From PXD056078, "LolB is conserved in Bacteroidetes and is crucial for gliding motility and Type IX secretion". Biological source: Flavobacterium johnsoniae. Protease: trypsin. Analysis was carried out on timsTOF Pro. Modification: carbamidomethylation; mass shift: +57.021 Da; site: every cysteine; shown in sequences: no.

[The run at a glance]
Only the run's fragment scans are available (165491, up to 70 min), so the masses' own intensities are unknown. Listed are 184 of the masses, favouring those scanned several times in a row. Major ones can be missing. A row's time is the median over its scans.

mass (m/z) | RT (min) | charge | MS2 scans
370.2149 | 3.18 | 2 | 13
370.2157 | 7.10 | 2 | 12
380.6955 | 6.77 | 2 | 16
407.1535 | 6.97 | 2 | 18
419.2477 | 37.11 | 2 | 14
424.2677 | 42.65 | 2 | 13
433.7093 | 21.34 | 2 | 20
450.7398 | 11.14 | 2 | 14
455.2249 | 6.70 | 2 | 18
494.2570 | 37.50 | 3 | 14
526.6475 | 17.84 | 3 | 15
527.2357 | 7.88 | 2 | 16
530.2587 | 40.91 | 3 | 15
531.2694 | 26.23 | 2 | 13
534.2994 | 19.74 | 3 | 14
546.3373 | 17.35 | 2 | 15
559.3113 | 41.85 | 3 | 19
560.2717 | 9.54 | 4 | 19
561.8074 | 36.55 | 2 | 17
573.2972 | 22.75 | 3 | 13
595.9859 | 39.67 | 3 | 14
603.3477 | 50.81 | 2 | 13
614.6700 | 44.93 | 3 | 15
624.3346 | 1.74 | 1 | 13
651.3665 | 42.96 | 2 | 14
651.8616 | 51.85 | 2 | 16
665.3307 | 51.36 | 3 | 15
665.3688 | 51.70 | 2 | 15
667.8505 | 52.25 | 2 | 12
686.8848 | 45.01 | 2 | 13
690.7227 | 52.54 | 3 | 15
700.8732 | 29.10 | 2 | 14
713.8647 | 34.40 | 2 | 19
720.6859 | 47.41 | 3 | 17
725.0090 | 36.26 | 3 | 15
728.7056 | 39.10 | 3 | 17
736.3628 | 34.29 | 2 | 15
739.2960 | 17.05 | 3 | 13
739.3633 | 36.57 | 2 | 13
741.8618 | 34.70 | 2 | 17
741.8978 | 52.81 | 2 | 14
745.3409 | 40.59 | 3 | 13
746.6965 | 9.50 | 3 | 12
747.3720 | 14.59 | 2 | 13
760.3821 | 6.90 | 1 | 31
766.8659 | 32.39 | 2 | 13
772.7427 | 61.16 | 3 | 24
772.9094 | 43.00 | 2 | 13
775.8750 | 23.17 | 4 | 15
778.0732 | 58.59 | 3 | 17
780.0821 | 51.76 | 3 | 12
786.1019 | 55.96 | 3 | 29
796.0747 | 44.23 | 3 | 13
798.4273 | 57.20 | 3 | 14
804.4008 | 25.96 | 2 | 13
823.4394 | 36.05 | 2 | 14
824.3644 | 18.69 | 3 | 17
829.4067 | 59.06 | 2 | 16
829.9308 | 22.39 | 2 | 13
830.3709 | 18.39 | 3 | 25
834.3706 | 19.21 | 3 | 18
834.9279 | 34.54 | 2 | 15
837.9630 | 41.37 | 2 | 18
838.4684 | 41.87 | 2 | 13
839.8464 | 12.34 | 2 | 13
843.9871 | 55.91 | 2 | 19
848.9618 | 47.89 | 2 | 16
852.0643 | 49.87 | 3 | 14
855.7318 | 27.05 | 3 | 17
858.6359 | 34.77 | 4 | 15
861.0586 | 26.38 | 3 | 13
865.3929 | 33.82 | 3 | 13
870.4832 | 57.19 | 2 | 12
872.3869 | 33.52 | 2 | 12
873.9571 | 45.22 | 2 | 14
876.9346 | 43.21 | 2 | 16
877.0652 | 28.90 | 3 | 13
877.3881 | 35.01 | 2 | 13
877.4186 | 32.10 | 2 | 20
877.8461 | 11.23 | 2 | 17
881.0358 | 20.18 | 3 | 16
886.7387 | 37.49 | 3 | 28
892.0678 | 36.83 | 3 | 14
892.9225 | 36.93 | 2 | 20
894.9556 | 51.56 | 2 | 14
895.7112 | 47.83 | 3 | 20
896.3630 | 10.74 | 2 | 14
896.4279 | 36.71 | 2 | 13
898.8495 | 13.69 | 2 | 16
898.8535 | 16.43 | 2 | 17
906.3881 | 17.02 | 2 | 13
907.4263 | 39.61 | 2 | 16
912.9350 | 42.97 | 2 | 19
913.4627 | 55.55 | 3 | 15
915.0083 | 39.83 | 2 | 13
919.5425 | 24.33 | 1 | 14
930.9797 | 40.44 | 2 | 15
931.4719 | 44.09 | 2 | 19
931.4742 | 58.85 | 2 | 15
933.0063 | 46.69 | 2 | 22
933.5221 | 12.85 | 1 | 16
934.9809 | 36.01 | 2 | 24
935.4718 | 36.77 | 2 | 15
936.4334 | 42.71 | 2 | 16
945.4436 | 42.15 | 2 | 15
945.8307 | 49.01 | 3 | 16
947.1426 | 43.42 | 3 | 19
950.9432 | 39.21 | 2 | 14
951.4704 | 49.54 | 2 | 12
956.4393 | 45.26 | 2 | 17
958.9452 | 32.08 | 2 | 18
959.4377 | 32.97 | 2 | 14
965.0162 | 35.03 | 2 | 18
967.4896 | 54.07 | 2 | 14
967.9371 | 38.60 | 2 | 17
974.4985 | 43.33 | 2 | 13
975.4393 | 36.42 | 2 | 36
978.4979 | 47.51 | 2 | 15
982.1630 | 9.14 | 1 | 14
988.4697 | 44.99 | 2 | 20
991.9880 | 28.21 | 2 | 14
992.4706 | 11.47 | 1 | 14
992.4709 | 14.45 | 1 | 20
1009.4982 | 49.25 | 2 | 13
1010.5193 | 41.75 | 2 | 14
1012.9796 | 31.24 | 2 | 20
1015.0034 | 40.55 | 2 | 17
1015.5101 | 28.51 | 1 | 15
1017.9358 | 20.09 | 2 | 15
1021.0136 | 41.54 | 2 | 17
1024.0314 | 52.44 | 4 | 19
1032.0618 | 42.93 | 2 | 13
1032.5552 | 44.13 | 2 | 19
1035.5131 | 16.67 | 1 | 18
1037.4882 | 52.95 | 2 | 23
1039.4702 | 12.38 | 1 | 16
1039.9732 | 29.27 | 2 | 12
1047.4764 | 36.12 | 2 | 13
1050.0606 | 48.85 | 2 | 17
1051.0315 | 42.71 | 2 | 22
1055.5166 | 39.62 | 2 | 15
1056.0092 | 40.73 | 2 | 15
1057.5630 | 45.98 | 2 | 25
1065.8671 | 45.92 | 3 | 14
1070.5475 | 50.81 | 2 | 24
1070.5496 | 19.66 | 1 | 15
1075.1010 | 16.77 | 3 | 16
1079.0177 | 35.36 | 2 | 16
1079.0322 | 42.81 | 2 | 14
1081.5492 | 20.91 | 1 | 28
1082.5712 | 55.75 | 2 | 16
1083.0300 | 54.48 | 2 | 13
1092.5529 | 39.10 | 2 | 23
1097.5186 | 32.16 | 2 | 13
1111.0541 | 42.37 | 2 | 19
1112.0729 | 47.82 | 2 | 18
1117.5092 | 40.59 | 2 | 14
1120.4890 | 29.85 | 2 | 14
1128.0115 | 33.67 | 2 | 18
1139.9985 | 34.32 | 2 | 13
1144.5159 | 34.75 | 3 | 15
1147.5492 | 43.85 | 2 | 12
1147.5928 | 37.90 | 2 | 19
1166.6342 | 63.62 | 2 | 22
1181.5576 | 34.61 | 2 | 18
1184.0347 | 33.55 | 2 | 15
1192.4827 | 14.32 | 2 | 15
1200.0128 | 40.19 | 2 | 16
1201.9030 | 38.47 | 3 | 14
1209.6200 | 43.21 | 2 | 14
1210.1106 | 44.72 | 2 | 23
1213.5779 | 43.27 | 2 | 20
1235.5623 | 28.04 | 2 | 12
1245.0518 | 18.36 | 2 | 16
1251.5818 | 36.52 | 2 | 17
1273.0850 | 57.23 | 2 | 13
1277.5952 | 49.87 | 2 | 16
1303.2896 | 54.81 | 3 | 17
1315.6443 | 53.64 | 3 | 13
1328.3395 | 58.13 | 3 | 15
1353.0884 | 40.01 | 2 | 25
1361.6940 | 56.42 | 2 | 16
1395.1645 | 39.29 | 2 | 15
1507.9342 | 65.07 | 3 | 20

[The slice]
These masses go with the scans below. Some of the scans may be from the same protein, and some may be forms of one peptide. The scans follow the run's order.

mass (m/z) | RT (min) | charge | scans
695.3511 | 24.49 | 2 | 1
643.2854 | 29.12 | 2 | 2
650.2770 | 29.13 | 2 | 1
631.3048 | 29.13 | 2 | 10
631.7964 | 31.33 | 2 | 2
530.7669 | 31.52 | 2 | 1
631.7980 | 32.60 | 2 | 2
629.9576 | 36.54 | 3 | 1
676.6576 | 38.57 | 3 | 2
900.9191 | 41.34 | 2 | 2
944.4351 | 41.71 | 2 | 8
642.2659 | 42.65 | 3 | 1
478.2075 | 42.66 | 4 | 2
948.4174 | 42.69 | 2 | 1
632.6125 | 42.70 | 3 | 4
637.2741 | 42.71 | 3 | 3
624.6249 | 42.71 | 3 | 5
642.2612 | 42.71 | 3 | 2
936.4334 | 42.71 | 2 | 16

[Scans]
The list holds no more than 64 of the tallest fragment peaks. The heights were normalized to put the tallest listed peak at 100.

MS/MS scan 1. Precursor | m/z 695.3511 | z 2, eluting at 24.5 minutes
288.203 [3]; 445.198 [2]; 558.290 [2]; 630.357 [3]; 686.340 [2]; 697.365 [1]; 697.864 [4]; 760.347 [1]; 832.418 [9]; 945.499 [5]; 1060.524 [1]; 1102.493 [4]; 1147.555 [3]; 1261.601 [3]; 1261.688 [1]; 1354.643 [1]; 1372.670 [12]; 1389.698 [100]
Fragment assignments: 288.203 -> y2 +LR | 630.357 -> y5 +NLD | 832.418 -> y7 +SD | 945.499 -> y8 +I | 1060.524 -> y9 +D | 1147.555 -> y10 +S | 1261.601 -> y11 +N | 445.198 -> b4 | 558.290 -> b5 +I | 760.347 -> b7 +SD | 1102.493 -> b10 +NLD | 686.340 -> prec-H2O(2+) | 1389.698 -> prec
Top candidate: KNSDISDNLDLR (99%)
From: Hypothetical lipoprotein (Fjoh_4779, A5FAI4)

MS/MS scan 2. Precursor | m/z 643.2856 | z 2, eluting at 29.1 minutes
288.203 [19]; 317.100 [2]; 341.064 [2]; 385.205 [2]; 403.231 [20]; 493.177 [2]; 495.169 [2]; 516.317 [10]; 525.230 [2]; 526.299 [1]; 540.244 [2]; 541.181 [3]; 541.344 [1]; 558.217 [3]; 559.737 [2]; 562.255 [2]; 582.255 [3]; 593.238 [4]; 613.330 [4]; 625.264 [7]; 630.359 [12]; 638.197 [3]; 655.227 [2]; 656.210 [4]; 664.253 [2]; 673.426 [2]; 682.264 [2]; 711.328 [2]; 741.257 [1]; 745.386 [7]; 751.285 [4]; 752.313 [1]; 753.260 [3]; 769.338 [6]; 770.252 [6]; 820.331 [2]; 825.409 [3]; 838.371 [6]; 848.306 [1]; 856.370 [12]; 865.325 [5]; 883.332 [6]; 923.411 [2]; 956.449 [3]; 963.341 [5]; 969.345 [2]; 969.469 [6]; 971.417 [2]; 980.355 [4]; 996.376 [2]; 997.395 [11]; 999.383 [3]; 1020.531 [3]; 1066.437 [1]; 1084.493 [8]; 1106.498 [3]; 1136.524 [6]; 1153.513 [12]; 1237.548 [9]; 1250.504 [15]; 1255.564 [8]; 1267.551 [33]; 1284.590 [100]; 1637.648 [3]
Against scan 1, this peptide measures about 104.13 Da lighter. The peaks in common include scan 1's y2 and y5. Moved by the same mass: scan 1's b7 to 656.210 (b6 here).
Fragment assignments: 288.203 -> y2 +LR | 403.231 -> y3 +D | 516.317 -> y4 +L | 630.359 -> y5 +N | 769.338 -> y6 +D[Cation:Al] | 856.370 -> y7 +S | 969.469 -> y8 +I | 1084.493 -> y9 +D | 656.210 -> b6 | 770.252 -> b7 +N | 883.332 -> b8 +L | 613.330 -> y5-NH3 | 752.313 -> y6-NH3 | 838.371 -> y7-H2O | 1153.513 -> y10-H2O | 638.197 -> b6-H2O | 865.325 -> b8-H2O | 980.355 -> b9-H2O
Top candidate: NSDISDNLDLR with an aluminium ion in place of three protons (+23.958 Da); the site is not settled (90%)
From: Hypothetical lipoprotein (Fjoh_4779, A5FAI4)

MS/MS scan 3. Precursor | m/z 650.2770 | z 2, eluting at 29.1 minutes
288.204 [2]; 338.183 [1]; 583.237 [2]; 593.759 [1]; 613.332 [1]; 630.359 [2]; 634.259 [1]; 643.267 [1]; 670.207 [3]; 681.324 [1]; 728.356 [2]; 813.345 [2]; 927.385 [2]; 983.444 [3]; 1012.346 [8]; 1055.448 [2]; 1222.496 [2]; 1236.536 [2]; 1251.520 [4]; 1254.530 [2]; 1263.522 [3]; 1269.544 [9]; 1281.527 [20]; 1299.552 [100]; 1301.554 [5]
Fragment assignments: 288.204 -> y2 +LR | 630.359 -> y5 +NLD | 983.444 -> y8 +ISD[Cation:Ca] | 670.207 -> b6 | 1012.346 -> b9 +NLD | 613.332 -> y5-NH3 | 1299.552 -> prec
Top candidate: NSDISDNLDLR plus a calcium ion in place of two protons (+37.947 Da), site not determined (40%)
From: Hypothetical lipoprotein (Fjoh_4779, A5FAI4), if the peptide is right

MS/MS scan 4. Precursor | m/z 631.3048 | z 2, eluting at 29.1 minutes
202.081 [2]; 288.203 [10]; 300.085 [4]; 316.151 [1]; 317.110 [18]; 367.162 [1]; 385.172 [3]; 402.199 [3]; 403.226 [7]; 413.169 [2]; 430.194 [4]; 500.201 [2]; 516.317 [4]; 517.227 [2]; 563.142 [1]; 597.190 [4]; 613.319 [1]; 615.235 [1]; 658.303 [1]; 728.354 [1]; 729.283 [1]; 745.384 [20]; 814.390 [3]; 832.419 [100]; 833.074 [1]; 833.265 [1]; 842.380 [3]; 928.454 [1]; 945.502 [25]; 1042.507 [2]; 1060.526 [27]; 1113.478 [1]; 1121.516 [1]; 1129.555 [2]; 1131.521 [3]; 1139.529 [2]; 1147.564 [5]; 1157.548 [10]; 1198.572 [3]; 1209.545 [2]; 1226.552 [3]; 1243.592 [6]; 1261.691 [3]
Against scan 2, this peptide measures about 23.96 Da lighter. Recurring here: scan 2's y2, y3 and y4. Moved by the same mass: scan 2's y6 to 745.384, y7 to 832.419, y8 to 945.502, y9 to 1060.526.
Fragment assignments: 288.203 -> y2 +LR | 403.226 -> y3 +D | 516.317 -> y4 +L | 745.384 -> y6 +DN | 832.419 -> y7 +S | 945.502 -> y8 +I | 1060.526 -> y9 +D | 1147.564 -> y10 +S | 202.081 -> b2 +NS | 317.110 -> b3 +D | 430.194 -> b4 +I | 517.227 -> b5 +S | 728.354 -> y6-NH3 | 1042.507 -> y9-H2O | 1129.555 -> y10-H2O | 300.085 -> b3-NH3 | 413.169 -> b4-NH3 | 500.201 -> b5-NH3 | 615.235 -> b6-NH3 | 402.199 -> a4 | 316.151 -> internal-SDI
Top candidate: NSDISDNLDLR (99%)
From: Hypothetical lipoprotein (Fjoh_4779, A5FAI4)

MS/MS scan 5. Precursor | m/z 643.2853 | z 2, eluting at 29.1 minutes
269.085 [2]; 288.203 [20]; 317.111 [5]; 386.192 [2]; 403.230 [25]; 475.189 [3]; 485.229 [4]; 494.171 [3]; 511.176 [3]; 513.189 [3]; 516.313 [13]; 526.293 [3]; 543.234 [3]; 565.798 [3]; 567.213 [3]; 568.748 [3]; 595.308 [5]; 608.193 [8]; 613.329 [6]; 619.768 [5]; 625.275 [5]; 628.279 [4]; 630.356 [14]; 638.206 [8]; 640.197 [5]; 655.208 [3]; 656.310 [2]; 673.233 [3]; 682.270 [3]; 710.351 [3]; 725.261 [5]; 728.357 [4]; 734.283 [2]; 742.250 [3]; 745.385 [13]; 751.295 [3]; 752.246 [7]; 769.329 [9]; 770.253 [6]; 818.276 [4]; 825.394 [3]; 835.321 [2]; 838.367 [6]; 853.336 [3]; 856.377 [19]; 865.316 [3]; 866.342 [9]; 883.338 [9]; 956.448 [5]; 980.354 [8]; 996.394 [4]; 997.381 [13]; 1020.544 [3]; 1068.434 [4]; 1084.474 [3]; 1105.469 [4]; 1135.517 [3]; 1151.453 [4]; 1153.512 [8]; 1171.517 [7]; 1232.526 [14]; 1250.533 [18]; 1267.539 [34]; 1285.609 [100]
The same precursor as scan 2 and at about the same time. Recurring here: scan 2's b7, b8, y2, y3, y4, y5, y7 and y9.
Fragment assignments: 288.203 -> y2 +LR | 403.230 -> y3 +D | 516.313 -> y4 +L | 630.356 -> y5 +N | 856.377 -> y7 +SD[Cation:Al] | 485.229 -> y8(2+) +I | 1084.474 -> y9 +D | 1171.517 -> y10 +S | 317.111 -> b3 +NSD | 770.253 -> b7 | 883.338 -> b8 +L | 613.329 -> y5-NH3 | 838.367 -> y7-H2O | 1153.512 -> y10-H2O | 638.206 -> b6-H2O | 752.246 -> b7-H2O | 980.354 -> b9-H2O
Top candidate: NSDISDNLDLR with an aluminium ion in place of three protons (+23.958 Da); the site is not settled (90%)
From: Hypothetical lipoprotein (Fjoh_4779, A5FAI4)

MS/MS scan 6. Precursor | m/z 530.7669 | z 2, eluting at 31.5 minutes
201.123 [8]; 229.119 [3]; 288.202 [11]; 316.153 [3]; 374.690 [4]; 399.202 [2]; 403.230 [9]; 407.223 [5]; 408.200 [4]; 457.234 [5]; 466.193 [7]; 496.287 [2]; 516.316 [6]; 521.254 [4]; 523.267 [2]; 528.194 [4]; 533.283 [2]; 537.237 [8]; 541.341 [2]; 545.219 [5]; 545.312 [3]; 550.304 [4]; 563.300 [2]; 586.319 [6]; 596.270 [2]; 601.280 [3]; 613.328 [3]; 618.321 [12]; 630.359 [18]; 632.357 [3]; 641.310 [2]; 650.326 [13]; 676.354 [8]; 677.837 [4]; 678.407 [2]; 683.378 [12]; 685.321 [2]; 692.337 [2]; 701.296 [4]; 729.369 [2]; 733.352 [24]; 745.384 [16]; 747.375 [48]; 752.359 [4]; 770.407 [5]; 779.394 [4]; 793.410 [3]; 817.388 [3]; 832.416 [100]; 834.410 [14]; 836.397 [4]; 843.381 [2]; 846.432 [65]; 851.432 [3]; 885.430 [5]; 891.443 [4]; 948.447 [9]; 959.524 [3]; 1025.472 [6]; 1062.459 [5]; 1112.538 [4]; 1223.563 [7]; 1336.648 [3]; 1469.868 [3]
Relative to scan 4, the neutral mass is about 201.08 Da lighter. The peaks in common include scan 4's y2, y3, y4, y6 and y7. Shifted by that mass: that scan's b4 to 229.119 (b2 here), b5 to 316.153 (b3 here).
Fragment assignments: 288.202 -> y2 +LR | 403.230 -> y3 +D | 516.316 -> y4 +L | 630.359 -> y5 +N | 745.384 -> y6 +D | 832.416 -> y7 +S | 229.119 -> b2 +DI | 316.153 -> b3 +S | 545.219 -> b5 +DN | 613.328 -> y5-NH3 | 408.200 -> y7-NH3(2+) | 528.194 -> b5-NH3 | 201.123 -> a2
Top candidate: DISDNLDLR (99%)
From: Hypothetical lipoprotein (Fjoh_4779, A5FAI4)

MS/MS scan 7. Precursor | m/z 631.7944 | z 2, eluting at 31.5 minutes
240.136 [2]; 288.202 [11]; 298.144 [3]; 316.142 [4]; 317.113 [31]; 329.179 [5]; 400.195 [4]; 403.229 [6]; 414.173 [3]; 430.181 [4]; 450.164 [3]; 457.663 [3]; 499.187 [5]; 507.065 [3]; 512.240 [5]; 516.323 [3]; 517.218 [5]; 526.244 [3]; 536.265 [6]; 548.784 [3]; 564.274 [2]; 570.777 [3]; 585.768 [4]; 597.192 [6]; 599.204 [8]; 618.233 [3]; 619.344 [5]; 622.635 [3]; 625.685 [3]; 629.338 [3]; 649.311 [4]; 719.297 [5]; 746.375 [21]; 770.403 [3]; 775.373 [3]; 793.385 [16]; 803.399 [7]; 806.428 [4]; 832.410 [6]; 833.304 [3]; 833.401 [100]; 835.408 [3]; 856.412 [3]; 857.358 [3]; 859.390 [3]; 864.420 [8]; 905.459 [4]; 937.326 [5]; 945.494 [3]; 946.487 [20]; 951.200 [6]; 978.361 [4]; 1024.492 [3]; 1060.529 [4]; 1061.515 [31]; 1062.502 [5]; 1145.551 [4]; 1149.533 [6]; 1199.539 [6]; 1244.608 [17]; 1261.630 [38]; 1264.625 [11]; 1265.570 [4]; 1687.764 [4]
Compared with scan 4, the neutral mass is about 0.98 Da heavier. The peaks in common include scan 4's b3, b5, y2, y3 and y4. Shifted by that mass: that scan's y6 to 746.375, y7 to 833.401, y8 to 946.487, y9 to 1061.515.
Fragment assignments: 288.202 -> y2 +LR | 403.229 -> y3 +D | 516.323 -> y4 +L | 746.375 -> y6 +DN[Deamidated] | 833.401 -> y7 +S | 946.487 -> y8 +I | 1061.515 -> y9 +D | 317.113 -> b3 +NSD | 517.218 -> b5 +IS
Top candidate: NSDISDN[Deamidated]LDLR (95%)
From: Hypothetical lipoprotein (Fjoh_4779, A5FAI4)

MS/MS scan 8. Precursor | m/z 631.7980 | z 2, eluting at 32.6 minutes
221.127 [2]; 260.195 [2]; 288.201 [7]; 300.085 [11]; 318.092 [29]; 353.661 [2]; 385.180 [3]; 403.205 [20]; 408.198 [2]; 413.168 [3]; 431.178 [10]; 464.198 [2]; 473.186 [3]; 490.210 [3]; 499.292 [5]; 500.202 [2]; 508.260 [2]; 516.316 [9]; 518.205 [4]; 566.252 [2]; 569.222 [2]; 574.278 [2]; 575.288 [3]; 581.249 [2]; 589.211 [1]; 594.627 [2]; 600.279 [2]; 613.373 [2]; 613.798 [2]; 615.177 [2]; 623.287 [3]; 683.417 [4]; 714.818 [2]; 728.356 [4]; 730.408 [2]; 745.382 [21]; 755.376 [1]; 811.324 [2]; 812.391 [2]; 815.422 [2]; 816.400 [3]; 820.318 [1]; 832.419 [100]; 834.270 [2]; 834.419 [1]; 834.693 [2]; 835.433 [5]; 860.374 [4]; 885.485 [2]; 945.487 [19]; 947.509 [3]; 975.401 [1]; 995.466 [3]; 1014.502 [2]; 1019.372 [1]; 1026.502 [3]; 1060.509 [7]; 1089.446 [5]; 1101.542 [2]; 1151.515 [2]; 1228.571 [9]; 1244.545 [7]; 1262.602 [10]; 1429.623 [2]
Relative to scan 4, the neutral mass is about 0.99 Da heavier. The peaks in common include that scan's y2, y4, y6, y7, y8 and y9. Shifted by that mass: scan 4's b3 to 318.092, b4 to 431.178, b5 to 518.205.
Fragment assignments: 288.201 -> y2 +LR | 516.316 -> y4 +LD | 745.382 -> y6 +DN | 832.419 -> y7 +S | 945.487 -> y8 +I | 1060.509 -> y9 +D | 574.278 -> y10(2+) +S | 318.092 -> b3 +N[Deamidated]SD | 431.178 -> b4 +I | 518.205 -> b5 +S | 860.374 -> b8 +DNL | 975.401 -> b9 +D | 499.292 -> y4-NH3 | 728.356 -> y6-NH3 | 408.198 -> y7-NH3(2+) | 300.085 -> b3-H2O | 413.168 -> b4-H2O | 500.202 -> b5-H2O | 490.210 -> a5 | 623.287 -> prec-NH3(2+)
Top candidate: N[Deamidated]SDISDNLDLR (99%)
From: Hypothetical lipoprotein (Fjoh_4779, A5FAI4)

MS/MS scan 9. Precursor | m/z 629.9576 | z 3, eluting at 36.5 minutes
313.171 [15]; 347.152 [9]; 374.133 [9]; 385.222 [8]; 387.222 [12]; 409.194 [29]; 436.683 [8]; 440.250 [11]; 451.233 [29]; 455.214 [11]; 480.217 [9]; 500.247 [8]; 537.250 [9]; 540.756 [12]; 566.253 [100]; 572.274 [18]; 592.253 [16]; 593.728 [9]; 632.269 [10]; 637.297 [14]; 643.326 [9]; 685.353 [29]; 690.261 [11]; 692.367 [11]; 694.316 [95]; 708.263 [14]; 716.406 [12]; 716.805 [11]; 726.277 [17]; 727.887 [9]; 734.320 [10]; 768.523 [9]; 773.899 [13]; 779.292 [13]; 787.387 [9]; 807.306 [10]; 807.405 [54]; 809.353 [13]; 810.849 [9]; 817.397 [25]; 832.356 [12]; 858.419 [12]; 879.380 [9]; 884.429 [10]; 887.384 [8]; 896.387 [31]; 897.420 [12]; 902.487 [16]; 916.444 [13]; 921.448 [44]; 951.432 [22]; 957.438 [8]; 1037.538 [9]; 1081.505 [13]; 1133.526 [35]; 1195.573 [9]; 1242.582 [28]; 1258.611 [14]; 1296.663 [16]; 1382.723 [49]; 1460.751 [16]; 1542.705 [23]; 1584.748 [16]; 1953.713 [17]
Fragment assignments: 451.233 -> y3 +FER | 694.316 -> y5 +QD | 807.405 -> y6 +L | 921.448 -> y7 +N | 809.353 -> b8 | 896.387 -> b9 +S | 1258.611 -> b13-CH4SO
Top candidate: AVASM[Oxidation]FGESANLQDFER (90%)
From: Hypothetical lipoprotein (Fjoh_4779, A5FAI4)

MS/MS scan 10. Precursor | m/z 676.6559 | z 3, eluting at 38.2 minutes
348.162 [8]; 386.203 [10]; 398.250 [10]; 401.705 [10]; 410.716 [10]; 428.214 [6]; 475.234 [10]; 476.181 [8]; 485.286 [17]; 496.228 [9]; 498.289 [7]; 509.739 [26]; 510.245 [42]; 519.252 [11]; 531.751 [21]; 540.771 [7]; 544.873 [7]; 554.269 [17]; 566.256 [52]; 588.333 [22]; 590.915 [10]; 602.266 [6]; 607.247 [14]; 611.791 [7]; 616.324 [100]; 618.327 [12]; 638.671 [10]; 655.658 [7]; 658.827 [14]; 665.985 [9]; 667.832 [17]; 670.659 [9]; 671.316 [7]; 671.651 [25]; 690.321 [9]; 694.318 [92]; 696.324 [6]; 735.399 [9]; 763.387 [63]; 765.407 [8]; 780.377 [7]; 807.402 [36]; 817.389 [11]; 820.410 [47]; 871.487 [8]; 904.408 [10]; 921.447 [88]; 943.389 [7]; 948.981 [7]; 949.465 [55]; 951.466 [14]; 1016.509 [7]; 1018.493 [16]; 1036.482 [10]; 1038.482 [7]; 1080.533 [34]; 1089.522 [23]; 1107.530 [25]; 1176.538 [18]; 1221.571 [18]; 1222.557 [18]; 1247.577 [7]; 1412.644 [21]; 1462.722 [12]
Compared with scan 9, the neutral mass is about 140.09 Da heavier. The peaks in common include scan 9's y5, y6 and y7. Moved by the same mass: that scan's b8 to 949.465 (b9 here), b9 to 1036.482 (b10 here).
Fragment assignments: 566.256 -> y4 | 694.318 -> y5 +Q | 807.402 -> y6 +L | 921.447 -> y7 +N | 1412.644 -> y12 | 398.250 -> b4 | 485.286 -> b5 +S | 616.324 -> b6 +M | 763.387 -> b7 +F | 820.410 -> b8 +G | 410.716 -> b8(2+) | 949.465 -> b9 +E | 475.234 -> b9(2+) | 1036.482 -> b10 +S | 1107.530 -> b11 +A | 554.269 -> b11(2+) | 1221.571 -> b12 +N | 667.832 -> b13(2+) +L | 1462.722 -> b14 +Q | 904.408 -> y7-NH3 | 531.751 -> y9-NH3(2+) | 1247.577 -> y11-H2O | 401.705 -> b8-H2O(2+) | 1018.493 -> b10-H2O | 509.739 -> b10-H2O(2+) | 1089.522 -> b11-H2O | 658.827 -> b13-H2O(2+) | 780.377 -> b15-H2O(2+) | 588.333 -> a6 | 735.399 -> a7 | 670.659 -> prec-H2O(3+) | 386.203 -> internal-SANL
Top candidate: RAVASMFGESANLQDFER (99%)
From: Hypothetical lipoprotein (Fjoh_4779, A5FAI4)

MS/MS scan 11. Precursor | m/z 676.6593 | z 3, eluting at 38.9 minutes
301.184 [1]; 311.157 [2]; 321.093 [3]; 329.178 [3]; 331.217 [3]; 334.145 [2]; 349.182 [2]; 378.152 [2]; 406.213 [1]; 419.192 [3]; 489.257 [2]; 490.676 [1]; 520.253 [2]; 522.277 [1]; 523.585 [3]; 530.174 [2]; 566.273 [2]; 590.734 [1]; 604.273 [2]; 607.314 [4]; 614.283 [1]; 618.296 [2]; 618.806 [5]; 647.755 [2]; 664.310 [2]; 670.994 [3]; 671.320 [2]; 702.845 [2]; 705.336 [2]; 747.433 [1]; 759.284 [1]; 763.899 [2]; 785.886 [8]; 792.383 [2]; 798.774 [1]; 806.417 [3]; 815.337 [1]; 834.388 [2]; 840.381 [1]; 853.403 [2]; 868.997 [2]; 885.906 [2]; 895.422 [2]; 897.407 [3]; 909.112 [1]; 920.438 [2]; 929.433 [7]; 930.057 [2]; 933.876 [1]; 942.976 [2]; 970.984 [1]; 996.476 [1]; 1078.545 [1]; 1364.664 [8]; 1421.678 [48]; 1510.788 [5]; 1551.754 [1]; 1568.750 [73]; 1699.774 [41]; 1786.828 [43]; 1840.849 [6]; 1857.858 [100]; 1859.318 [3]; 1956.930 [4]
Fragment assignments: 331.217 -> y2 +RR | 1364.664 -> y11 | 1421.678 -> y12 +G | 1568.750 -> y13 +F | 1699.774 -> y14 +M | 1786.828 -> y15 +S | 1857.858 -> y16 +A | 929.433 -> y16(2+) | 1956.930 -> y17 +V | 329.178 -> b4 | 664.310 -> b7 +MFG | 705.336 -> y5-NH3 | 566.273 -> y9-NH3(2+) | 1840.849 -> y16-NH3 | 920.438 -> y16-H2O(2+) | 670.994 -> prec-NH3(3+)
Top candidate: AVASMFGESANLQDFERR (90%)
From: Hypothetical lipoprotein (Fjoh_4779, A5FAI4)

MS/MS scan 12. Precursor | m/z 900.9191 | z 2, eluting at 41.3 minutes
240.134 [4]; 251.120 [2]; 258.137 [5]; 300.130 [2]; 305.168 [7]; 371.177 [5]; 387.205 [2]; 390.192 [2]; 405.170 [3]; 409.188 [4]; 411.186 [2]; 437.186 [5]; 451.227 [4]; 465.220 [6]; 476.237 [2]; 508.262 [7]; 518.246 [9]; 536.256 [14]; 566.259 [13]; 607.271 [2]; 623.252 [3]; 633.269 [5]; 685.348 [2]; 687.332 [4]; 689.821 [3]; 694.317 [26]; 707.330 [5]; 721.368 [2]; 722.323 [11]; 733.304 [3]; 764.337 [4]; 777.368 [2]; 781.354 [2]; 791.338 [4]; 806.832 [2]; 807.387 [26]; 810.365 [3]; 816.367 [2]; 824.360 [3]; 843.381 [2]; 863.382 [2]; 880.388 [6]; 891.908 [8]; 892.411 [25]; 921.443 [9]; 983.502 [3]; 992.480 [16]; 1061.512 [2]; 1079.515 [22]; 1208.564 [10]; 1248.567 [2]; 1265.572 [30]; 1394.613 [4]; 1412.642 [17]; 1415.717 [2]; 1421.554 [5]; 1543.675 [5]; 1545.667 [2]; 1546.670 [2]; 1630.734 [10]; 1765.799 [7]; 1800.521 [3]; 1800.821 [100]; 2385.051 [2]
Compared with scan 10, the neutral mass is about 227.12 Da lighter. Recurring here: that scan's y4, y5, y6, y7 and y12. Moved by the same mass: scan 10's b7 to 536.256 (b5 here), b11 to 880.388 (b9 here).
Fragment assignments: 451.227 -> y3 +FER | 566.259 -> y4 +D | 694.317 -> y5 +Q | 807.387 -> y6 +L | 921.443 -> y7 +N | 992.480 -> y8 +A | 1079.515 -> y9 +S | 1208.564 -> y10 +E | 1265.572 -> y11 +G | 1412.642 -> y12 +F | 1543.675 -> y13 +M | 1630.734 -> y14 +S | 536.256 -> b5 | 722.323 -> b7 +GE | 880.388 -> b9 +SA | 1061.512 -> y9-H2O | 1248.567 -> y11-NH3 | 1394.613 -> y12-H2O | 240.134 -> b3-H2O | 371.177 -> b4-H2O | 518.246 -> b5-H2O | 791.338 -> b8-H2O | 508.262 -> a5 | 891.908 -> prec-H2O(2+) | 892.411 -> prec-NH3(2+) | 1800.821 -> prec | 437.186 -> internal-ASMF
Top candidate: VASMFGESANLQDFER (99%)
From: Hypothetical lipoprotein (Fjoh_4779, A5FAI4)

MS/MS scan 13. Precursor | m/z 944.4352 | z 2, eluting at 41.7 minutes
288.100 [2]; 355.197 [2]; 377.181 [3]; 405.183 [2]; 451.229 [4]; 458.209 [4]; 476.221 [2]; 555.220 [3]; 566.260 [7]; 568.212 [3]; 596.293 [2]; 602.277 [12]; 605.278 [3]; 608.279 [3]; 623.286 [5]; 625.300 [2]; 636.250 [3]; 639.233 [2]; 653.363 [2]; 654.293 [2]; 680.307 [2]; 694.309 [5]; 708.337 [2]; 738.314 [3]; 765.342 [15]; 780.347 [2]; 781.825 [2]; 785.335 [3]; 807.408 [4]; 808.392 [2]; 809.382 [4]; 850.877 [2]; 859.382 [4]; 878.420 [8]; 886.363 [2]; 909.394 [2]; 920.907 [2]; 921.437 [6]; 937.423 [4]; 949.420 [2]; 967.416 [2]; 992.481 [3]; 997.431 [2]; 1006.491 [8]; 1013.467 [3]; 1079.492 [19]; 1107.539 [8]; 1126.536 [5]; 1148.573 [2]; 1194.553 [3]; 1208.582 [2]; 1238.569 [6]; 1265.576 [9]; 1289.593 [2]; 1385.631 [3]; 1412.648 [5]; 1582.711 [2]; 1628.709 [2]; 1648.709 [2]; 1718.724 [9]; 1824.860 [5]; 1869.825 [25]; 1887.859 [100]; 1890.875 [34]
Same neutral mass as scan 9, at another charge, but 5 min later. The peaks in common include scan 9's y3, y5, y6 and y7.
Fragment assignments: 451.229 -> y3 +FER | 566.260 -> y4 +D | 694.309 -> y5 +Q | 807.408 -> y6 +L | 921.437 -> y7 +N | 992.481 -> y8 +A | 1079.492 -> y9 +S | 1265.576 -> y11 +GE | 1412.648 -> y12 +F | 780.347 -> y13(2+) +M[Oxidation] | 859.382 -> y15(2+) +AS | 476.221 -> b5 | 623.286 -> b6 +F | 680.307 -> b7 +G | 967.416 -> b10 +ESA | 1194.553 -> b12 +NL | 1582.711 -> y14-CH4SO | 1628.709 -> y14-H2O | 850.877 -> y15-NH3(2+) | 458.209 -> b5-H2O | 605.278 -> b6-H2O | 949.420 -> b10-H2O | 1887.859 -> prec | 405.183 -> internal-VASM[Oxidation]
Top candidate: AVASM[Oxidation]FGESANLQDFER (99%)
From: Hypothetical lipoprotein (Fjoh_4779, A5FAI4)

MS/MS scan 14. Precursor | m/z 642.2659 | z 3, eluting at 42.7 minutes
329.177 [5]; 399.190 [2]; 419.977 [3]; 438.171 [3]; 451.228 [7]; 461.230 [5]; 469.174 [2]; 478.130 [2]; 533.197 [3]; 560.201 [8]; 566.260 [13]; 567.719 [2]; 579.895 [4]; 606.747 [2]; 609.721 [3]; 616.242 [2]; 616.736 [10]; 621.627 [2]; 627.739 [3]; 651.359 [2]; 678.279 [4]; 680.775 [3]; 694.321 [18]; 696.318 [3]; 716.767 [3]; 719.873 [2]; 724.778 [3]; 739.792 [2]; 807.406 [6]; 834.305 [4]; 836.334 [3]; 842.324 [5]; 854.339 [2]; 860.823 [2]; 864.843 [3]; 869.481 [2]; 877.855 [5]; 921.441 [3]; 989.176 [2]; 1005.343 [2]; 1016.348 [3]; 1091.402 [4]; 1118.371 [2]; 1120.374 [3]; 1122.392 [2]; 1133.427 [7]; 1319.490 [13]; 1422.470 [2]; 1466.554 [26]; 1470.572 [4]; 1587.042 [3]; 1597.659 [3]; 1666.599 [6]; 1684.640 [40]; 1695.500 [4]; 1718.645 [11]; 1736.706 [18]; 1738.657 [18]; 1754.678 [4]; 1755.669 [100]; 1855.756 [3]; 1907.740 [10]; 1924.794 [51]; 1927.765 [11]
Against scan 13, this peptide measures about 36.92 Da heavier. The peaks in common include scan 13's y3, y4, y5, y6 and y7. Shifted by that mass, divided by the ion's charge: that scan's y15(2+) to 877.855.
Fragment assignments: 451.228 -> y3 +FER | 566.260 -> y4 +D | 694.321 -> y5 +Q | 807.406 -> y6 +L | 921.441 -> y7 +N | 461.230 -> y7(2+) | 842.324 -> y14(2+) | 1754.678 -> y15 +A | 877.855 -> y15(2+) | 329.177 -> b4 | 1118.371 -> b11 | 724.778 -> y12-NH3(2+) | 1666.599 -> y14-NH3 | 1924.794 -> prec
Top candidate: AVASMFGESANLQDFER + an iron(III) ion in place of three protons (+52.911 Da) (site open) (90%)
From: Hypothetical lipoprotein (Fjoh_4779, A5FAI4)

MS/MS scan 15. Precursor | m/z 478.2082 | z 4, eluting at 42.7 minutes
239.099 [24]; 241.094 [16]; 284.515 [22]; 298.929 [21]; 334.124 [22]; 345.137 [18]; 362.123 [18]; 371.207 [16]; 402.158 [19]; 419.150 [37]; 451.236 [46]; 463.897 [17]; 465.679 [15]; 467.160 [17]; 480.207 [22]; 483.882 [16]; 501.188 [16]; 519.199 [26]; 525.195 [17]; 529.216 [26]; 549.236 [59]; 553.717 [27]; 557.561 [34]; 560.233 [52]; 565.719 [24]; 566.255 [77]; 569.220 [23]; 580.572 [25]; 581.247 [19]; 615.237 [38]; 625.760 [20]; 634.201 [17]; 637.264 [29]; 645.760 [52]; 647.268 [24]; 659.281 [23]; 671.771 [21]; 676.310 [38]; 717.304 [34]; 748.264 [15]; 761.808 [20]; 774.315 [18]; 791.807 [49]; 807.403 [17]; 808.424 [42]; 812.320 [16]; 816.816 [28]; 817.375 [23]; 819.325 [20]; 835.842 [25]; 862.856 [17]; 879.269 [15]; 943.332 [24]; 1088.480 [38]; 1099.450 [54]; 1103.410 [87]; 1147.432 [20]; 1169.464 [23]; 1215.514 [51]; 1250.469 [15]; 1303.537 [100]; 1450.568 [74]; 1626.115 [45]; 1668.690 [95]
Fragment assignments: 451.236 -> y3 +FER | 566.255 -> y4 +D | 807.403 -> y6 +LQ | 1303.537 -> y11 | 1450.568 -> y12 +F | 1668.690 -> y14 +SM | 1103.410 -> b11 | 549.236 -> y4-NH3 | 676.310 -> y5-H2O | 615.237 -> y10-NH3(2+)
Top candidate: AVASMFGESANLQDFER and a calcium ion in place of two protons (+37.947 Da), position not fixed by the fragments (40%)
From: Hypothetical lipoprotein (Fjoh_4779, A5FAI4), if the peptide is right

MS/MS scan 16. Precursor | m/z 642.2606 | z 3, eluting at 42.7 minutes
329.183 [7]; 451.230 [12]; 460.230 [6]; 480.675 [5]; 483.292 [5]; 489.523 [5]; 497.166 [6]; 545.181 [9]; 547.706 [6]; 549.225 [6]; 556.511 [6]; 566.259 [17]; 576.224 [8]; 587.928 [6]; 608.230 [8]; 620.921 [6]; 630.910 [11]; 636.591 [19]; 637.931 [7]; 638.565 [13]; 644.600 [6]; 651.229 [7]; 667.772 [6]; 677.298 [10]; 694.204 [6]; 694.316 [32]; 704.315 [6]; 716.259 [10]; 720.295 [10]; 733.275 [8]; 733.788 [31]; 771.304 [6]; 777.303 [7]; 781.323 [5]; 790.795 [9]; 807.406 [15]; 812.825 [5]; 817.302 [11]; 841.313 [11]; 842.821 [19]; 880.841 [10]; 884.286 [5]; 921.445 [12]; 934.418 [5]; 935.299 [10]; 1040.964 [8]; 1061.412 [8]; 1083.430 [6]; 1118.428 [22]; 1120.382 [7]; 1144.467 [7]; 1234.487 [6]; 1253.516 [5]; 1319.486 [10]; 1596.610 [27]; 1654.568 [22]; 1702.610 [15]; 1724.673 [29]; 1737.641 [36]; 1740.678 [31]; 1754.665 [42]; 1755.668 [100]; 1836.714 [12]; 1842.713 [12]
The same precursor as scan 14 and at about the same time. Shared peaks include scan 14's b4, y3, y4, y5, y6, y7 and y15.
Fragment assignments: 451.230 -> y3 +FER | 566.259 -> y4 +D | 694.316 -> y5 +Q | 807.406 -> y6 +L | 921.445 -> y7 +N | 733.275 -> y12(2+) | 1596.610 -> y13 +M | 1754.665 -> y15 +AS | 329.183 -> b4 | 460.230 -> b5 +M | 549.225 -> y4-NH3 | 677.298 -> y5-NH3 | 651.229 -> y11-NH3(2+) | 1737.641 -> y15-NH3 | 1836.714 -> y16-NH3 | 636.591 -> prec-NH3(3+)
Top candidate: AVASMFGESANLQDFER, carrying an iron(III) ion in place of three protons (+52.911 Da) at an undetermined site (90%)
From: Hypothetical lipoprotein (Fjoh_4779, A5FAI4)

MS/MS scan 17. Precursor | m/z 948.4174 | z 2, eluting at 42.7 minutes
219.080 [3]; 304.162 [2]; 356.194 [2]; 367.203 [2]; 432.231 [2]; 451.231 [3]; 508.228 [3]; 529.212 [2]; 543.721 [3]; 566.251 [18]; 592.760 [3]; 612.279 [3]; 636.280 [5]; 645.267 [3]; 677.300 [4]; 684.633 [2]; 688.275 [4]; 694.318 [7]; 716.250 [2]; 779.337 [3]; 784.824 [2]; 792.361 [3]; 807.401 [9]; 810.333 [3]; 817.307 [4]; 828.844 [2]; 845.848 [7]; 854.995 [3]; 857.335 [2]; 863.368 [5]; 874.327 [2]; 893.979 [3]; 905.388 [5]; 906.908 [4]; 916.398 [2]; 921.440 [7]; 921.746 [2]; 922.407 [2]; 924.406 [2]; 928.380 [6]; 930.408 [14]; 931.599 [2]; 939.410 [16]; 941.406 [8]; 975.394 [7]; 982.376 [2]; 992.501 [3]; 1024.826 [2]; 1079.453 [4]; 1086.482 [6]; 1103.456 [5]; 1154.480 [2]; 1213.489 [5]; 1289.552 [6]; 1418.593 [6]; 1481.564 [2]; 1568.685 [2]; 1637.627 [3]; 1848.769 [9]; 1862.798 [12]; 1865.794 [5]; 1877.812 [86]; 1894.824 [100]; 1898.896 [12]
Against scan 13, the neutral mass is about 7.96 Da heavier. The peaks in common include that scan's y3, y4, y5, y6 and y7. Moved by the same mass, divided by the ion's charge: scan 13's b10 to 975.394, y15(2+) to 863.368.
Fragment assignments: 304.162 -> y2 +ER | 451.231 -> y3 +F | 566.251 -> y4 +D | 694.318 -> y5 +Q | 807.401 -> y6 +L | 921.440 -> y7 +N | 1289.552 -> y11 | 645.267 -> y11(2+) | 863.368 -> y15(2+) | 817.307 -> b8 | 975.394 -> b10 +SA | 677.300 -> y5-NH3 | 1418.593 -> y12-H2O | 1637.627 -> y14-NH3 | 939.410 -> prec-H2O(2+) | 356.194 -> internal-NLQ
Top candidate: AVASMFGESANLQDFER with an aluminium ion in place of three protons (+23.958 Da); the site is not settled (90%)
From: Hypothetical lipoprotein (Fjoh_4779, A5FAI4)

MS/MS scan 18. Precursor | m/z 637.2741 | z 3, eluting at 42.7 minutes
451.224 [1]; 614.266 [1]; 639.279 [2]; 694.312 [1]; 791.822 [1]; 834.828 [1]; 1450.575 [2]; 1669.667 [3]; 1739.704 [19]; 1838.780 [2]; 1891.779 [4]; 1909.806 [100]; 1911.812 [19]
Fragment assignments: 451.224 -> y3 +FER | 694.312 -> y5 +QD | 1450.575 -> y12 | 834.828 -> y14(2+) +SM | 1739.704 -> y15 +A | 1838.780 -> y16 +V
Top candidate: AVASMFGESANLQDFER with a calcium ion in place of two protons (+37.947 Da); the site is not settled (40%)
From: Hypothetical lipoprotein (Fjoh_4779, A5FAI4), if the peptide is right

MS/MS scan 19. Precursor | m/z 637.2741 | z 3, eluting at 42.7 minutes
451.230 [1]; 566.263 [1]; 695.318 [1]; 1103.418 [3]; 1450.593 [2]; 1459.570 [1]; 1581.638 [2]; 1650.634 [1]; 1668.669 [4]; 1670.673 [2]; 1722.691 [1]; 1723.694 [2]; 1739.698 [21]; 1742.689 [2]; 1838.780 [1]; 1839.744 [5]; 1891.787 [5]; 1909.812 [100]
Against scan 16, the neutral mass is about 14.96 Da lighter. Shared peaks include scan 16's y3 and y4. Shifted by that mass: that scan's y13 to 1581.638, y15 to 1739.698.
Fragment assignments: 451.230 -> y3 +FER | 566.263 -> y4 +D | 1450.593 -> y12 | 1581.638 -> y13 +M | 1668.669 -> y14 +S | 1739.698 -> y15 +A | 1838.780 -> y16 +V | 1103.418 -> b11 | 1459.570 -> b14 +LQD | 1650.634 -> y14-H2O | 1722.691 -> y15-NH3 | 1909.812 -> prec | 1723.694 -> y15-NH3 iso1
Top candidate: AVASMFGESANLQDFER with a calcium ion in place of two protons (+37.947 Da) (unlocalised) (90%)
From: Hypothetical lipoprotein (Fjoh_4779, A5FAI4)

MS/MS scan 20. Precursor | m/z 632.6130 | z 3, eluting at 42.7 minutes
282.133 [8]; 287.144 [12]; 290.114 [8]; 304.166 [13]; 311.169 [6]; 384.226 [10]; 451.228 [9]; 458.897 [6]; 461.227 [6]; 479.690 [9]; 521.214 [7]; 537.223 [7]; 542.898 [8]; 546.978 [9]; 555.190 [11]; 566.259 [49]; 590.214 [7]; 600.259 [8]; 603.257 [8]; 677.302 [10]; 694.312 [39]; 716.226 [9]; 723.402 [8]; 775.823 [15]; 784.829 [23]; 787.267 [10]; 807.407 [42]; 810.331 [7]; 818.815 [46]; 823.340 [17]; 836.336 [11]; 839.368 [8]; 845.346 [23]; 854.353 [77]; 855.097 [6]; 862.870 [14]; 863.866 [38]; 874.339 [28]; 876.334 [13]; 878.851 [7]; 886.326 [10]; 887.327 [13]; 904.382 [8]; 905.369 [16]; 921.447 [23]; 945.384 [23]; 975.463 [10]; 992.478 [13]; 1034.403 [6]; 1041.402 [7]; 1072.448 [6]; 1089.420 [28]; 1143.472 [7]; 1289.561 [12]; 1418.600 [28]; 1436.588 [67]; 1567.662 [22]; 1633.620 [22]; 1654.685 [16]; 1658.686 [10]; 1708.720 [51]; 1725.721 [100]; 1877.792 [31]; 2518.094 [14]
Same neutral mass as scan 17, in a different charge state and at about the same time. The peaks in common include scan 17's y2, y3, y4, y5, y6 and y7.
Fragment assignments: 304.166 -> y2 +ER | 451.228 -> y3 +F | 566.259 -> y4 +D | 694.312 -> y5 +Q | 807.407 -> y6 +L | 921.447 -> y7 +N | 461.227 -> y7(2+) | 992.478 -> y8 +A | 1436.588 -> y12 | 1567.662 -> y13 +M | 1654.685 -> y14 +S | 1725.721 -> y15 +A | 1089.420 -> b11 | 677.302 -> y5-NH3 | 975.463 -> y8-NH3 | 1418.600 -> y12-H2O | 775.823 -> y13-NH3(2+) | 854.353 -> y15-H2O(2+) | 904.382 -> y16-NH3(2+) | 311.169 -> b4-H2O | 886.326 -> b9-H2O
Top candidate: AVASMFGESANLQDFER with an aluminium ion in place of three protons (+23.958 Da); the site is not settled (90%)
From: Hypothetical lipoprotein (Fjoh_4779, A5FAI4)

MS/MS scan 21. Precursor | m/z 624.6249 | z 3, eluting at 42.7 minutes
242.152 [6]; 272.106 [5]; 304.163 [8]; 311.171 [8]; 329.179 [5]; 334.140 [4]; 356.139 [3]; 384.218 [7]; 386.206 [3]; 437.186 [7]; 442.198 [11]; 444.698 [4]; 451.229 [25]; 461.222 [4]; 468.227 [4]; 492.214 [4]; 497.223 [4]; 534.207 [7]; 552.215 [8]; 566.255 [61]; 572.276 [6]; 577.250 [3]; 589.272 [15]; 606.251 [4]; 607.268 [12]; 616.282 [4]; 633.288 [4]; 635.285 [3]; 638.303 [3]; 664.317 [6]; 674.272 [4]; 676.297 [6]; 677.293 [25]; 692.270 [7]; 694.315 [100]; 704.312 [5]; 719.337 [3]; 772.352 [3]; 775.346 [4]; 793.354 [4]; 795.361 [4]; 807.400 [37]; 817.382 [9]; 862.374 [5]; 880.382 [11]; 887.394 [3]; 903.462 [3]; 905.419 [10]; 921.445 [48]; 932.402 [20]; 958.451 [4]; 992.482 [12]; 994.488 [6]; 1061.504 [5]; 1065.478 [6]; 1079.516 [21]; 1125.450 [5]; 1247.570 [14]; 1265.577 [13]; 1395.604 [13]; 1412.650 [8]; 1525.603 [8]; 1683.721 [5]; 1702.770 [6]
Compared with scan 9, the neutral mass is about 16.00 Da lighter. Shared peaks include that scan's y3, y5, y6 and y7. Shifted by that mass: that scan's b8 to 793.354, b9 to 880.382.
Fragment assignments: 304.163 -> y2 +ER | 451.229 -> y3 +F | 566.255 -> y4 +D | 694.315 -> y5 +Q | 807.400 -> y6 +L | 921.445 -> y7 +N | 461.222 -> y7(2+) | 992.482 -> y8 +A | 1079.516 -> y9 +S | 1265.577 -> y11 +GE | 633.288 -> y11(2+) | 1412.650 -> y12 +F | 772.352 -> y13(2+) +M | 242.152 -> b3 +AVA | 329.179 -> b4 +S | 664.317 -> b7 +MFG | 793.354 -> b8 +E | 880.382 -> b9 +S | 1065.478 -> b11 +AN | 676.297 -> y5-H2O | 677.293 -> y5-NH3 | 1061.504 -> y9-H2O | 1247.570 -> y11-H2O | 1395.604 -> y12-NH3 | 1683.721 -> y15-H2O | 311.171 -> b4-H2O | 589.272 -> b6-H2O | 775.346 -> b8-H2O | 862.374 -> b9-H2O | 334.140 -> internal-FGE | 386.206 -> internal-SANL | 437.186 -> internal-ASMF
Top candidate: AVASMFGESANLQDFER (99%)
From: Hypothetical lipoprotein (Fjoh_4779, A5FAI4)

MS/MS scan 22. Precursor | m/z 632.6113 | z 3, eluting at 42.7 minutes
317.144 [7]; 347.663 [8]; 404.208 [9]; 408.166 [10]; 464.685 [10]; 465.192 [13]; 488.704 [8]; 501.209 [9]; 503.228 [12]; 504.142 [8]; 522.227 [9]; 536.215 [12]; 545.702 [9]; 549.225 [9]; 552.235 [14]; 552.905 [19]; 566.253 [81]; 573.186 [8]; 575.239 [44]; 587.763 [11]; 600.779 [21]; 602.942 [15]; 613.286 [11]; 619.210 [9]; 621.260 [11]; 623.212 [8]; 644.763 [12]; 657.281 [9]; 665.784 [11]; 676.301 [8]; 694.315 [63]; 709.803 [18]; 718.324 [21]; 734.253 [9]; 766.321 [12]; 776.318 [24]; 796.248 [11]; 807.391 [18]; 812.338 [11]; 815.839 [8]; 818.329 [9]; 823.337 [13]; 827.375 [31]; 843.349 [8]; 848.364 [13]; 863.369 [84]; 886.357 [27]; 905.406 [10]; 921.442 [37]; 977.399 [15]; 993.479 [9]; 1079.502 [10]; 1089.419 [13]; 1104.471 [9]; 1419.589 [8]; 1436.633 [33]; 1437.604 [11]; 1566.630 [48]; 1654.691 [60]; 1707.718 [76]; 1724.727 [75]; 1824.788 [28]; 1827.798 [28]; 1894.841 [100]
Same precursor as scan 20 and at about the same time. The peaks in common include that scan's b11, y4, y5, y6, y7 and y14.
Fragment assignments: 566.253 -> y4 | 694.315 -> y5 +Q | 347.663 -> y5(2+) | 807.391 -> y6 +L | 404.208 -> y6(2+) | 921.442 -> y7 +N | 1079.502 -> y9 +SA | 1654.691 -> y14 | 863.369 -> y15(2+) +A | 1824.788 -> y16 +V | 1089.419 -> b11 | 549.225 -> y4-NH3 | 676.301 -> y5-H2O | 1419.589 -> y12-NH3 | 709.803 -> y12-H2O(2+) | 1707.718 -> y15-H2O
Top candidate: AVASMFGESANLQDFER plus an aluminium ion in place of three protons (+23.958 Da), site not determined (90%)
From: Hypothetical lipoprotein (Fjoh_4779, A5FAI4)

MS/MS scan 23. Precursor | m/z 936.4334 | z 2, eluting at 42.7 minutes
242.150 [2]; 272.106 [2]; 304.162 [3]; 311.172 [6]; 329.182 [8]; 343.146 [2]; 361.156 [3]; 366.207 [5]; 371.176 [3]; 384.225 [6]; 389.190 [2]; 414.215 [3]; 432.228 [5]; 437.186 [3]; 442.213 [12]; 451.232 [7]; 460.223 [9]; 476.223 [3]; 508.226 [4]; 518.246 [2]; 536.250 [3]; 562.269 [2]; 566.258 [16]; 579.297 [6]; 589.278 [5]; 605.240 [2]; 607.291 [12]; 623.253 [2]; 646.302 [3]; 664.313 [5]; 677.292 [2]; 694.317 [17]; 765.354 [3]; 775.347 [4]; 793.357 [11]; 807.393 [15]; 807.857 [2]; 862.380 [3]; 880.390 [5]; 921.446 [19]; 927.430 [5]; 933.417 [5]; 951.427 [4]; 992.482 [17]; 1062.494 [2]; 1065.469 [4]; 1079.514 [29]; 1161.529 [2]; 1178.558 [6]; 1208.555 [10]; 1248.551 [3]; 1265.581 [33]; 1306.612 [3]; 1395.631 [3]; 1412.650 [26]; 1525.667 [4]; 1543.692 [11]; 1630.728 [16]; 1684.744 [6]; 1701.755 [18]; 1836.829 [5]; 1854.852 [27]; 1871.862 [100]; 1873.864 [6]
Same neutral mass as scan 21, in a different charge state and at about the same time. Recurring here: that scan's y4, y5, y6, y7, y8, y9, y11 and y12.
Fragment assignments: 304.162 -> y2 +ER | 451.232 -> y3 +F | 566.258 -> y4 +D | 694.317 -> y5 +Q | 807.393 -> y6 +L | 921.446 -> y7 +N | 992.482 -> y8 +A | 1079.514 -> y9 +S | 1208.555 -> y10 +E | 1265.581 -> y11 +G | 1412.650 -> y12 +F | 1543.692 -> y13 +M | 1630.728 -> y14 +S | 1701.755 -> y15 +A | 242.150 -> b3 +AVA | 329.182 -> b4 +S | 460.223 -> b5 +M | 607.291 -> b6 +F | 664.313 -> b7 +G | 793.357 -> b8 +E | 880.390 -> b9 +S | 951.427 -> b10 +A | 1065.469 -> b11 +N | 1178.558 -> b12 +L | 1306.612 -> b13 +Q | 677.292 -> y5-NH3 | 1062.494 -> y9-NH3 | 1248.551 -> y11-NH3 | 1395.631 -> y12-NH3 | 1525.667 -> y13-H2O | 1684.744 -> y15-NH3 | 311.172 -> b4-H2O | 442.213 -> b5-H2O | 589.278 -> b6-H2O | 646.302 -> b7-H2O | 775.347 -> b8-H2O | 862.380 -> b9-H2O | 933.417 -> b10-H2O | 1161.529 -> b12-NH3 | 432.228 -> a5 | 579.297 -> a6 | 927.430 -> prec-H2O(2+) | 1871.862 -> prec | 437.186 -> internal-ASMF
Top candidate: AVASMFGESANLQDFER (99%)
From: Hypothetical lipoprotein (Fjoh_4779, A5FAI4)

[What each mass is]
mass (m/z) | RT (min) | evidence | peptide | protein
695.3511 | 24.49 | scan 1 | KNSDISDNLDLR | Hypothetical lipoprotein (A5FAI4)
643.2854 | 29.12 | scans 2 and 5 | NSDISDNLDLR and an aluminium ion in place of three protons (+23.958 Da), position not fixed by the fragments | Hypothetical lipoprotein (A5FAI4)
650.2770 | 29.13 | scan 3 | NSDISDNLDLR with a calcium ion in place of two protons (+37.947 Da) (unlocalised) (only a guess) | Hypothetical lipoprotein (A5FAI4), if the peptide is right
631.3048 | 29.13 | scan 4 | NSDISDNLDLR | Hypothetical lipoprotein (A5FAI4)
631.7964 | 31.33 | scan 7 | NSDISDN[Deamidated]LDLR | Hypothetical lipoprotein (A5FAI4)
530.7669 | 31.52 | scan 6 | DISDNLDLR | Hypothetical lipoprotein (A5FAI4)
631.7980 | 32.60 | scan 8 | N[Deamidated]SDISDNLDLR | Hypothetical lipoprotein (A5FAI4)
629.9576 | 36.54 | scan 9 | AVASM[Oxidation]FGESANLQDFER | Hypothetical lipoprotein (A5FAI4)
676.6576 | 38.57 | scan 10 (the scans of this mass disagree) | RAVASMFGESANLQDFER | Hypothetical lipoprotein (A5FAI4)
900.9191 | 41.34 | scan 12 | VASMFGESANLQDFER | Hypothetical lipoprotein (A5FAI4)
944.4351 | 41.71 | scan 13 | AVASM[Oxidation]FGESANLQDFER | Hypothetical lipoprotein (A5FAI4)
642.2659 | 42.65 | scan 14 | AVASMFGESANLQDFER, carrying an iron(III) ion in place of three protons (+52.911 Da) at an undetermined site | Hypothetical lipoprotein (A5FAI4)
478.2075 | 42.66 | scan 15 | AVASMFGESANLQDFER, carrying a calcium ion in place of two protons (+37.947 Da) at an undetermined site (only a guess) | Hypothetical lipoprotein (A5FAI4), if the peptide is right
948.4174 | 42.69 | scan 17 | AVASMFGESANLQDFER and an aluminium ion in place of three protons (+23.958 Da), position not fixed by the fragments | Hypothetical lipoprotein (A5FAI4)
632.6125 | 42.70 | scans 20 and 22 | AVASMFGESANLQDFER with an aluminium ion in place of three protons (+23.958 Da); the site is not settled | Hypothetical lipoprotein (A5FAI4)
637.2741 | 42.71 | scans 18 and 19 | AVASMFGESANLQDFER + a calcium ion in place of two protons (+37.947 Da) (site open) | Hypothetical lipoprotein (A5FAI4)
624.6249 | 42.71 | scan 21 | AVASMFGESANLQDFER | Hypothetical lipoprotein (A5FAI4)
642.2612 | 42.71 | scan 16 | AVASMFGESANLQDFER with an iron(III) ion in place of three protons (+52.911 Da); the site is not settled | Hypothetical lipoprotein (A5FAI4)
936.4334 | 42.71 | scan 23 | AVASMFGESANLQDFER | Hypothetical lipoprotein (A5FAI4)

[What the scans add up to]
- Scans 1, 2, 4, 5, 6, 7, 8, 9, 10, 11, 12, 13, 14, 16, 17, 19, 20, 21, 22 and 23: 7 peptides of Hypothetical lipoprotein (Fjoh_4779, A5FAI4). These scans cover residues 29-58 of its 425 residues. Scans 3, 15 and 18 may belong here too.